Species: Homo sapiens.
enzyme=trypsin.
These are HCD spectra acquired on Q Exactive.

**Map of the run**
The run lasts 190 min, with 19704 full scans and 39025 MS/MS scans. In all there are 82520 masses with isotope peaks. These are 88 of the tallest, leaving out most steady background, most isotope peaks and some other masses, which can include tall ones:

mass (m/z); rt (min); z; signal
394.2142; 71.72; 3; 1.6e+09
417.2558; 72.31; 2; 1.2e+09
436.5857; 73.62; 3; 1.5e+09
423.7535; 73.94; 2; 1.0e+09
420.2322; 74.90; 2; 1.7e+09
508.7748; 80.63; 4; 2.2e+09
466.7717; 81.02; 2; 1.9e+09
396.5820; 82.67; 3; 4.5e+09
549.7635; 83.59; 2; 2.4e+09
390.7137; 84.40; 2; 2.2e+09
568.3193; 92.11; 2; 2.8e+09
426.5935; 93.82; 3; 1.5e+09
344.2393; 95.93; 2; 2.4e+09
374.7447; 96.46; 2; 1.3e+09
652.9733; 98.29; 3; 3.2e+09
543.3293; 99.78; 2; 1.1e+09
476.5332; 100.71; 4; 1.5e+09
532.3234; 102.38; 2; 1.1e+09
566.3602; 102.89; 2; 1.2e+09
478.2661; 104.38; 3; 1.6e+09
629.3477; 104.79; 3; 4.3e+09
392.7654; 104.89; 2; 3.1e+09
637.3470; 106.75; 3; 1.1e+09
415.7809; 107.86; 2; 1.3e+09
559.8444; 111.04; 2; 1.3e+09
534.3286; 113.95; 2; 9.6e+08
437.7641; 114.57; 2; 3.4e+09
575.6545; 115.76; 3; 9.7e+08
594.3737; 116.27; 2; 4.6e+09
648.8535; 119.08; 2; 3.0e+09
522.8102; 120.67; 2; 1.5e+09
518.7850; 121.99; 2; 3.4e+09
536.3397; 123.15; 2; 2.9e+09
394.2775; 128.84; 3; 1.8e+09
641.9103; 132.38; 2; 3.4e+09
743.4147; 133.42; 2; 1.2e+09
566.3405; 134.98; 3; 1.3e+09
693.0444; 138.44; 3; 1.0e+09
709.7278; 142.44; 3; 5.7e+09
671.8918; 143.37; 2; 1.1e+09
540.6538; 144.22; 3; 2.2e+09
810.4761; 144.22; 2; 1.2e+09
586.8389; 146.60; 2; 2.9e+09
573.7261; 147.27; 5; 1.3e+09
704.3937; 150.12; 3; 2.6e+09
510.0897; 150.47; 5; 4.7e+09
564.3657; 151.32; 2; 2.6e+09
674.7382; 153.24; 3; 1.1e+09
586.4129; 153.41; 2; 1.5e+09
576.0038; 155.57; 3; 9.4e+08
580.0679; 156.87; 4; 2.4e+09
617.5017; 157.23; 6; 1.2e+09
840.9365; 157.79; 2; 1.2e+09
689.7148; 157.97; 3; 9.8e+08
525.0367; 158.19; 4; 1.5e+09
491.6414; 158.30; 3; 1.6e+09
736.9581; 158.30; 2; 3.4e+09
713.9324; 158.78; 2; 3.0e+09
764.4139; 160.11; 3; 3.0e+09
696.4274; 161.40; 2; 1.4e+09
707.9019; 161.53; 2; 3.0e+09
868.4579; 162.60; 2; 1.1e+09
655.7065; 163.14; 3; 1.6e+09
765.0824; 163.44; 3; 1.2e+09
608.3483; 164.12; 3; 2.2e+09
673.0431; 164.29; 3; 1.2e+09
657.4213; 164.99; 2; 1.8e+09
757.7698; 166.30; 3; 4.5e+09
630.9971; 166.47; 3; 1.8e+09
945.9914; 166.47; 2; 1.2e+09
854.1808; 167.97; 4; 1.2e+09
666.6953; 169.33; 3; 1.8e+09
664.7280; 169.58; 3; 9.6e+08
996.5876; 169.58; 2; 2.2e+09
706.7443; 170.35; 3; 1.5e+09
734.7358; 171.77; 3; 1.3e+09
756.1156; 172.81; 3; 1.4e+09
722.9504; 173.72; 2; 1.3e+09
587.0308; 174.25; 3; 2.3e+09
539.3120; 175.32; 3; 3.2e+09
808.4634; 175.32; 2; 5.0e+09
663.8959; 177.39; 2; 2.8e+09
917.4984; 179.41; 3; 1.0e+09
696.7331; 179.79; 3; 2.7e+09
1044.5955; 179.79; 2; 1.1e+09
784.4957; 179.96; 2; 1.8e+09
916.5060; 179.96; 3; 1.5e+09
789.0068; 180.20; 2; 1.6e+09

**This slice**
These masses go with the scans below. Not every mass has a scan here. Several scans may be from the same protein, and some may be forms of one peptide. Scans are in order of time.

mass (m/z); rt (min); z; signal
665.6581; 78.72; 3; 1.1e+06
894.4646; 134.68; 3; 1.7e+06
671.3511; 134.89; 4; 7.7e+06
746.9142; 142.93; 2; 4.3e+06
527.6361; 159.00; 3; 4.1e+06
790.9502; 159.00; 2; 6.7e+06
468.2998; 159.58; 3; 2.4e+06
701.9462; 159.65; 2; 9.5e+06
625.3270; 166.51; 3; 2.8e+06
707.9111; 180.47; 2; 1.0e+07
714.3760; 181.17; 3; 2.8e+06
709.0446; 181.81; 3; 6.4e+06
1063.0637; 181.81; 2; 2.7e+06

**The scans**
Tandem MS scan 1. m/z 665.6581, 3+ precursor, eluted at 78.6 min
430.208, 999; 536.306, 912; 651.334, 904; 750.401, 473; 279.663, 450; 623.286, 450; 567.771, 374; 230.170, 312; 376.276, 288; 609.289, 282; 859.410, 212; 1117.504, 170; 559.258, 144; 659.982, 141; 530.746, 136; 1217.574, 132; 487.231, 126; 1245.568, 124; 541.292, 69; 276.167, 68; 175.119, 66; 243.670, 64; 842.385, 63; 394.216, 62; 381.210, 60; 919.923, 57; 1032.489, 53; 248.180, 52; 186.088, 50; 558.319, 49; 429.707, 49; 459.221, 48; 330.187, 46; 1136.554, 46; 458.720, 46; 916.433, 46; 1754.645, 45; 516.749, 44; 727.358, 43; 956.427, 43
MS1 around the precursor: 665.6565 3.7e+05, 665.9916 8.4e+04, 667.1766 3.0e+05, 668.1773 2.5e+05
Fragment matches:
b6 2+: 430.208
y2: 536.306
y3: 651.334
y4: 750.401
b3 2+: 279.663
b11 2+: 623.286
tag ion: 230.170
y1: 376.276
b6: 859.410
b10: 1117.504
b10 2+: 559.258
precursor-NH3 3+: 659.982
b9 2+: 530.746
a11: 1217.574
b8 2+: 487.231
b11: 1245.568
b3-NH3: 541.292
b6-NH3: 842.385
int. GQ: 186.088
b3: 558.319
b7 2+ iso1: 459.221
y9: 1136.554
b7 2+: 458.720
b7: 916.433
b5-NH3: 727.358
b8-NH3: 956.427
Best match: [TMT6plex]-RGDEGDGGSGQVDC[Carbamidomethyl]K[TMT6plex] (99%)
From: Cullin-7 (CUL7, Q14999)

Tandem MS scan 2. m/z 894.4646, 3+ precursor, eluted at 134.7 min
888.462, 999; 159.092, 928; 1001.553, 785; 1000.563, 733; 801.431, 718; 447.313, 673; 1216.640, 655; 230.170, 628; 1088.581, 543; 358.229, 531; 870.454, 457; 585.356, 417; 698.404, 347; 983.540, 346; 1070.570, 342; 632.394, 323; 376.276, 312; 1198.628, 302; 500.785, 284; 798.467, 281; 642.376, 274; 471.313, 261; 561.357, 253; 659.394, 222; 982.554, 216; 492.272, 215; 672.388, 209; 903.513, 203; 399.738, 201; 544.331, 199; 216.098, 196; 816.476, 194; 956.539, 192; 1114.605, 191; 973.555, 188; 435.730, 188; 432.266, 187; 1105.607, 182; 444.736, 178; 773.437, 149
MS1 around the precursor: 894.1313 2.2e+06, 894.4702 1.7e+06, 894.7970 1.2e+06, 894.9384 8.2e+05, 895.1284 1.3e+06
Fragment matches:
b6: 888.462
W immonium: 159.092
b7: 1001.553
y8-CH4SO: 1000.563
b5: 801.431
y2: 447.313
b9: 1216.640
tag ion: 230.170
b8: 1088.581
b1: 358.229
b6-H2O: 870.454
b3: 585.356
b7-H2O: 983.540
b8-H2O: 1070.570
y4: 632.394
y1: 376.276
b9-H2O: 1198.628
b2: 471.313
y3: 561.357
b4: 672.388
y7-CH4SO: 903.513
y3-NH3: 544.331
int. SQ: 216.098
y6-CH4SO: 816.476
y9-CH4SO: 1114.605
a7: 973.555
a5: 773.437
Best match: [TMT6plex]-QLNSESLSQWTNPSTM[Oxidation]ANAK[TMT6plex] (90%)
From: Serpin B5 (SERPINB5, P36952)

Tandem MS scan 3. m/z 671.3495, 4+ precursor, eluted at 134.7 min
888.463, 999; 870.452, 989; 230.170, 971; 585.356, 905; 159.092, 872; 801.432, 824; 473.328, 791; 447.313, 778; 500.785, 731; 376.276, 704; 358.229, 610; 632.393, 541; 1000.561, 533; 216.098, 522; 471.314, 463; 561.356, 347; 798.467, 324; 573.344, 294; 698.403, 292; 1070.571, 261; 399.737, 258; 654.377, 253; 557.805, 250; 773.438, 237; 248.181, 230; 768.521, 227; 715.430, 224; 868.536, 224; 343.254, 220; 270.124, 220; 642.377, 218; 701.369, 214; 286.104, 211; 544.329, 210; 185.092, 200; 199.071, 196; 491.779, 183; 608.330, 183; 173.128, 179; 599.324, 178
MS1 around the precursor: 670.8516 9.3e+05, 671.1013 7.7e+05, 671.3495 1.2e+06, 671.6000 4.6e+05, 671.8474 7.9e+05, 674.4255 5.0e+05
Fragment matches:
b6: 888.463
b6-H2O: 870.452
tag ion: 230.170
b3: 585.356
W immonium: 159.092
b5: 801.432
y2: 447.313
y1: 376.276
b1: 358.229
y4: 632.393
y8-CH4SO: 1000.561
int. SQ: 216.098
b2: 471.314
y3: 561.356
b8-H2O: 1070.571
b4-H2O: 654.377
a5: 773.438
y5-CH4SO: 715.430
y3-NH3: 544.329
int. PS: 185.092
Best match: [TMT6plex]-QLNSESLSQWTNPSTM[Oxidation]ANAK[TMT6plex] selected as M+1 (65%); alternatively [TMT6plex]-QLNSESLSQW[Oxidation]TNPSTMANAK[TMT6plex] selected as M+1 (10%); alternatively [TMT6plex]-QLNSESLSQWTNP[Oxidation]STMANAK[TMT6plex] selected as M+1 (10%)
From: Serpin B5 (SERPINB5, P36952)

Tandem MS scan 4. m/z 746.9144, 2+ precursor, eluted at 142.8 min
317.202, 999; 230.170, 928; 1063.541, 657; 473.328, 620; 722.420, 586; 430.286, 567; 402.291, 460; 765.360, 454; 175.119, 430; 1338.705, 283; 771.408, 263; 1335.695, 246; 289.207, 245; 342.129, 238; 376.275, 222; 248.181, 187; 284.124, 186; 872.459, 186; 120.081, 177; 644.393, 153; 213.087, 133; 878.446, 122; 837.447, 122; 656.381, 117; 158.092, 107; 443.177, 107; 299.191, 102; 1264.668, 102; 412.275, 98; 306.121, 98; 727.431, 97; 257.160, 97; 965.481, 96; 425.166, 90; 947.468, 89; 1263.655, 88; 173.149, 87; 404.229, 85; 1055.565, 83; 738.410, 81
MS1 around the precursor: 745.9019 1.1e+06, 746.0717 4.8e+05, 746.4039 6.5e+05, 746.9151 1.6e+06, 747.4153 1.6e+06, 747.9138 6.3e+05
Fragment matches:
b1: 317.202
tag ion: 230.170
y9: 1063.541
y6: 722.420
b2: 430.286
a2: 402.291
y1: 175.119
b5: 771.408
a1: 289.207
int. PED: 342.129
b6: 872.459
F immonium: 120.081
y7: 837.447
b4: 656.381
y1-NH3: 158.092
int. PEDT: 443.177
b2-H2O: 412.275
y2-NH3: 257.160
y3-NH3: 404.229
Best match: [TMT6plex]-SIPEDTVTFVR (99%)
From: Sterol 26-hydroxylase, mitochondrial (CYP27A1, Q02318)

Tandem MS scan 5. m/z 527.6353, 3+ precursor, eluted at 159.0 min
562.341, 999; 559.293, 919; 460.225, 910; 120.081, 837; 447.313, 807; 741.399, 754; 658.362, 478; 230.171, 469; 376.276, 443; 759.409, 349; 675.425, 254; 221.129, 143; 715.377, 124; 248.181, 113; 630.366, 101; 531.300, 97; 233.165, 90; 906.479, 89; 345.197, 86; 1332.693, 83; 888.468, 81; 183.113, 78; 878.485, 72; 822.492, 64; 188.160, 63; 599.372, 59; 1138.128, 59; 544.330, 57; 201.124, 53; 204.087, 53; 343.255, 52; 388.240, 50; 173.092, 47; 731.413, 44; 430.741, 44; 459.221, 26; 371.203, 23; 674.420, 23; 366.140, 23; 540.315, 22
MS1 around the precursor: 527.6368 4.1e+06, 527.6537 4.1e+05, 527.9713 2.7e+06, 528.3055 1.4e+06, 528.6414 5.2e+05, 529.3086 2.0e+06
Fragment matches:
y3: 562.341
b3: 559.293
b2: 460.225
F immonium: 120.081
y2: 447.313
b5-H2O: 741.399
b4: 658.362
tag ion: 230.171
y1: 376.276
b5: 759.409
y4: 675.425
a4: 630.366
a3: 531.300
b6: 906.479
b1: 345.197
b6-H2O: 888.468
int. VT-H2O: 183.113
a6: 878.485
y5: 822.492
y3-H2O: 544.330
int. VT: 201.124
a5: 731.413
Best match: [TMT6plex]-DDVVTFIDAK[TMT6plex] (99%)
From: THO complex subunit 3 (THOC3, Q96J01)

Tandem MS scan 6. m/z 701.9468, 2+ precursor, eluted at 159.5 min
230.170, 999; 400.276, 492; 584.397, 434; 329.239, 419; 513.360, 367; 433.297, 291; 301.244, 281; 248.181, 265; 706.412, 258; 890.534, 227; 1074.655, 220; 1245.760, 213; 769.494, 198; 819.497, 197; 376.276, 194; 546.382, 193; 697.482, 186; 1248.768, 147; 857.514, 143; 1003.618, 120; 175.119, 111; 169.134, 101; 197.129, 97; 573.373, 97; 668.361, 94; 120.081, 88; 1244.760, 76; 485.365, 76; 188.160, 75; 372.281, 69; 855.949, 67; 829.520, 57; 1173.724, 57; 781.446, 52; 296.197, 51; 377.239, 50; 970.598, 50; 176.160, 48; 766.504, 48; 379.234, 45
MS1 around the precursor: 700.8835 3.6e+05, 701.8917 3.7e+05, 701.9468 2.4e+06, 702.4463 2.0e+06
Fragment matches:
tag ion: 230.170
b2: 400.276
b4: 584.397
b1: 329.239
b3: 513.360
y2: 433.297
a1: 301.244
y4: 706.412
y6: 890.534
y8: 1074.655
y5: 819.497
y1: 376.276
y3: 546.382
b5: 697.482
b6: 857.514
y7: 1003.618
a3: 485.365
a2: 372.281
a6: 829.520
b7: 970.598
Best match: [TMT6plex]-VALALC[Carbamidomethyl]LGK[TMT6plex] (99%)
From: ATP-binding cassette sub-family E member 1 (ABCE1, P61221)

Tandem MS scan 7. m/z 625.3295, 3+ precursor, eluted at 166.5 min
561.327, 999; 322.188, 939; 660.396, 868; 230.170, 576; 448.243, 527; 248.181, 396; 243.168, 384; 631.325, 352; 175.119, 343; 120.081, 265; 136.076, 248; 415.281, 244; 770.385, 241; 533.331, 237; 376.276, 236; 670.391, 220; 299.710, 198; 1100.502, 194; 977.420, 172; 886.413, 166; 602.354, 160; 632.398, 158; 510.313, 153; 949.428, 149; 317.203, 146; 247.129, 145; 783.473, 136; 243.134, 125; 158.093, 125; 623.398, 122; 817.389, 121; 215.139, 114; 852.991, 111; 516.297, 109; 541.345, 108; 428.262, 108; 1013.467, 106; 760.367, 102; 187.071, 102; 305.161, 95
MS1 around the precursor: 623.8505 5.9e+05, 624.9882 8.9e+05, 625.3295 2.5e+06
Fragment matches:
b3: 561.327
y2: 322.188
b4: 660.396
tag ion: 230.170
b2: 448.243
y1: 175.119
F immonium: 120.081
Y immonium: 136.076
y6: 770.385
a3: 533.331
y10: 1100.502
a4: 632.398
b1: 317.203
y1-NH3: 158.093
y9: 1013.467
int. GE: 187.071
y2-NH3: 305.161
Best match: [TMT6plex]-SMLVISGGEGYIDFR selected as M+1 (99%)
From: C-Jun-amino-terminal kinase-interacting protein 4 (SPAG9, O60271)

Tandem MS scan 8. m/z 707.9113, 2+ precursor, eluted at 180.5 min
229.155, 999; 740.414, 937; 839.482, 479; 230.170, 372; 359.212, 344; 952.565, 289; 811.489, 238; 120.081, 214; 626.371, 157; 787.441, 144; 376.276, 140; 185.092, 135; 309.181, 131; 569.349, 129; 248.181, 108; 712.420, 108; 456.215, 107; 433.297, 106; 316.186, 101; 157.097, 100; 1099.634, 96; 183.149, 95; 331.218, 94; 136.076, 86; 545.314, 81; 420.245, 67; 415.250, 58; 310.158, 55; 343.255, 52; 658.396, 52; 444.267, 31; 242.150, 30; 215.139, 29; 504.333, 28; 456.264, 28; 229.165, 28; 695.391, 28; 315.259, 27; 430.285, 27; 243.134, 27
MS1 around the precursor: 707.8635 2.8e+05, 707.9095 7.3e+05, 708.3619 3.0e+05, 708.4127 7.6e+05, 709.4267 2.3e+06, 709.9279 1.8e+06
Fragment matches:
y2: 229.155
b5: 740.414
b6: 839.482
tag ion: 230.170
b1: 359.212
b7: 952.565
a6: 811.489
F immonium: 120.081
b4: 626.371
int. SP: 185.092
b3: 569.349
a5: 712.420
y3: 316.186
int. SP-CO: 157.097
b8: 1099.634
a1: 331.218
b2: 456.264
Best match: [TMT6plex]-EPLGNVLFSPI (99%)
From: Serpin B5 (SERPINB5, P36952)

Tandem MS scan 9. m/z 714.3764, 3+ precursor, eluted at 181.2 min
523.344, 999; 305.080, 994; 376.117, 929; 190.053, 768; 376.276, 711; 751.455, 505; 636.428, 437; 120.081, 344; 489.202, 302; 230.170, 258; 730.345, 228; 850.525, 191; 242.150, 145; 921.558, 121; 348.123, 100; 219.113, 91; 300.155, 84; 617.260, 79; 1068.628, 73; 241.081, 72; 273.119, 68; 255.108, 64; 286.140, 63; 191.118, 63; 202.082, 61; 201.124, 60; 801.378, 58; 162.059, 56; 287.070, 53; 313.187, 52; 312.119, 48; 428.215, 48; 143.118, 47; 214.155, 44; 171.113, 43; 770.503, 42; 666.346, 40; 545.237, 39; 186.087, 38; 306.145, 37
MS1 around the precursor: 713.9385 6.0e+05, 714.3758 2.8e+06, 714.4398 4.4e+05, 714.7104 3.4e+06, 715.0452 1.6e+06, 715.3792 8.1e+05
Fragment matches:
y2: 523.344
b2: 305.080
b3: 376.117
b1: 190.053
y1: 376.276
y4: 751.455
y3: 636.428
F immonium: 120.081
b4: 489.202
tag ion: 230.170
b6: 730.345
y5: 850.525
int. LQ: 242.150
y6: 921.558
a3: 348.123
int. AF: 219.113
int. DAL: 300.155
b5: 617.260
y7: 1068.628
b2-CH4SO: 241.081
int. ANS: 273.119
int. ANS-H2O: 255.108
int. AVD: 286.140
int. AF-CO: 191.118
int. NS: 202.082
b7: 801.378
a1: 162.059
b2-H2O: 287.070
int. ALQ: 313.187
b3-CH4SO: 312.119
int. DALQ: 428.215
int. AV-CO: 143.118
int. LQ-CO: 214.155
int. AV: 171.113
b6-CH4SO: 666.346
int. AN: 186.087
int. SAF: 306.145
Best match: [Acetyl]-M[Oxidation]DALQLANSAFAVDLFK[TMT6plex] (99%)
From: Serpin B5 (SERPINB5, P36952)

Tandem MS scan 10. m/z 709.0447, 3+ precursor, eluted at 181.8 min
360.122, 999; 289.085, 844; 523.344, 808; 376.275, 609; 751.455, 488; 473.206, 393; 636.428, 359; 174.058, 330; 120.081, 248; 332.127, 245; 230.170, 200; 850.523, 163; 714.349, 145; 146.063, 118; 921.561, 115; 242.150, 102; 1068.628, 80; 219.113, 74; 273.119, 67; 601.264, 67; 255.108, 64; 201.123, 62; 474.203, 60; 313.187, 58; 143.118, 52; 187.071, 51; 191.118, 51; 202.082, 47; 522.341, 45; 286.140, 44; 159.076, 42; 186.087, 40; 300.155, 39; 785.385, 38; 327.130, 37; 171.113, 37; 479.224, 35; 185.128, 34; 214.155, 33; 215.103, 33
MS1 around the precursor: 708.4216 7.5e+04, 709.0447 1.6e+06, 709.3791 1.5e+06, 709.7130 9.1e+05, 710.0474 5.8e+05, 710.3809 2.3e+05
Compared with scan 9, the neutral mass is about 16.00 Da lighter. Recurring here: scan 9's y1, y2, y3, y4, y5, y6 and y7. Moved by the same mass: that scan's b1 to 174.058, b2 to 289.085, b3 to 360.122, b4 to 473.206, b5 to 601.264.
Fragment matches:
b3: 360.122
b2: 289.085
y2: 523.344
y1: 376.275
y4: 751.455
b4: 473.206
y3: 636.428
b1: 174.058
F immonium: 120.081
a3: 332.127
tag ion: 230.170
y5: 850.523
b6: 714.349
a1: 146.063
y6: 921.561
int. LQ: 242.150
y7: 1068.628
int. AF: 219.113
int. ANS: 273.119
b5: 601.264
int. ANS-H2O: 255.108
int. ALQ: 313.187
int. AV-CO: 143.118
int. DA: 187.071
int. AF-CO: 191.118
int. NS: 202.082
int. AVD: 286.140
int. SA: 159.076
int. AN: 186.087
int. DAL: 300.155
b7: 785.385
int. AV: 171.113
int. AL: 185.128
int. LQ-CO: 214.155
int. VD: 215.103
Best match: [Acetyl]-MDALQLANSAFAVDLFK[TMT6plex] (99%)
From: Serpin B5 (SERPINB5, P36952)

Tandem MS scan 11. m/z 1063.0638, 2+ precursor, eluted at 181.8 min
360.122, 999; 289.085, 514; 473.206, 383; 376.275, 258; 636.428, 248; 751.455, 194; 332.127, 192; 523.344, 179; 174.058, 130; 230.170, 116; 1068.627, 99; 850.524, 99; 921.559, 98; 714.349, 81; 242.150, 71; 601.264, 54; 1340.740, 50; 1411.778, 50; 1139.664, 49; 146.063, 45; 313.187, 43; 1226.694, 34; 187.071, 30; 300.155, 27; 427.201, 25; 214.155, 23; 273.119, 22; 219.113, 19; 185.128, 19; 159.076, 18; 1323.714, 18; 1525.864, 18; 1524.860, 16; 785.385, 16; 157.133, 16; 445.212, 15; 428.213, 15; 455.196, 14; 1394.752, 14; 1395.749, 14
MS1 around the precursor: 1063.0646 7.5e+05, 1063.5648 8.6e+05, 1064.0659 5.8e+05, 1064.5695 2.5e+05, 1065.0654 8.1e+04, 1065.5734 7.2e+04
The same neutral mass as scan 10, at another charge and at about the same time. Shared peaks include that scan's b7, y1, y2, y3, y4, y5, y6 and y7.
Fragment matches:
b3: 360.122
b2: 289.085
b4: 473.206
y1: 376.275
y3: 636.428
y4: 751.455
a3: 332.127
y2: 523.344
b1: 174.058
tag ion: 230.170
y7: 1068.627
y5: 850.524
y6: 921.559
b6: 714.349
int. LQ: 242.150
b5: 601.264
y10: 1340.740
y11: 1411.778
y8: 1139.664
a1: 146.063
int. ALQ: 313.187
y9: 1226.694
int. DA: 187.071
int. DAL: 300.155
int. LQ-CO: 214.155
int. ANS: 273.119
int. AF: 219.113
int. AL: 185.128
int. SA: 159.076
y10-NH3: 1323.714
y12 iso1: 1525.864
y12: 1524.860
b7: 785.385
int. AL-CO: 157.133
a4: 445.212
int. DALQ: 428.213
b4-H2O: 455.196
y11-NH3: 1394.752
y11-NH3 iso1: 1395.749
Best match: [Acetyl]-MDALQLANSAFAVDLFK[TMT6plex] (99%)
From: Serpin B5 (SERPINB5, P36952)

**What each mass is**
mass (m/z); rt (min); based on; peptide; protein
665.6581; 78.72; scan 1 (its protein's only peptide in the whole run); [TMT6plex]-RGDEGDGGSGQVDC[Carbamidomethyl]K[TMT6plex]; CUL7 (rests on one peptide)
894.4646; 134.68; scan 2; [TMT6plex]-QLNSESLSQWTNPSTM[Oxidation]ANAK[TMT6plex]; SERPINB5
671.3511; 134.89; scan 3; [TMT6plex]-QLNSESLSQWTNPSTM[Oxidation]ANAK[TMT6plex] selected as M+1 (site uncertain); SERPINB5
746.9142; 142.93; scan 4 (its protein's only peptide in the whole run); [TMT6plex]-SIPEDTVTFVR; CYP27A1 (rests on one peptide)
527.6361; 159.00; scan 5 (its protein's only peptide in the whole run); [TMT6plex]-DDVVTFIDAK[TMT6plex]; THOC3 (rests on one peptide)
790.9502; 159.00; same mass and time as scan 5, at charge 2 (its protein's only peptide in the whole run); [TMT6plex]-DDVVTFIDAK[TMT6plex]; THOC3 (rests on one peptide)
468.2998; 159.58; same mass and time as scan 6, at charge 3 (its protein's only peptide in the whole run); [TMT6plex]-VALALC[Carbamidomethyl]LGK[TMT6plex]; ABCE1 (rests on one peptide)
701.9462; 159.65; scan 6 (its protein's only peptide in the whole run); [TMT6plex]-VALALC[Carbamidomethyl]LGK[TMT6plex]; ABCE1 (rests on one peptide)
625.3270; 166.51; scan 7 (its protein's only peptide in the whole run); [TMT6plex]-SMLVISGGEGYIDFR selected as M+1; SPAG9 (rests on one peptide)
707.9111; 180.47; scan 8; [TMT6plex]-EPLGNVLFSPI; SERPINB5
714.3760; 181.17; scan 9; [Acetyl]-M[Oxidation]DALQLANSAFAVDLFK[TMT6plex]; SERPINB5
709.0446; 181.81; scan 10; [Acetyl]-MDALQLANSAFAVDLFK[TMT6plex]; SERPINB5
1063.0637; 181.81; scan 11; [Acetyl]-MDALQLANSAFAVDLFK[TMT6plex]; SERPINB5

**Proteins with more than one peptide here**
- Scans 2, 3, 8, 9, 10 and 11: 3 peptides of Serpin B5 (SERPINB5, P36952). These scans cover residues 1-17, 23-33 and 249-268 of its 375 residues.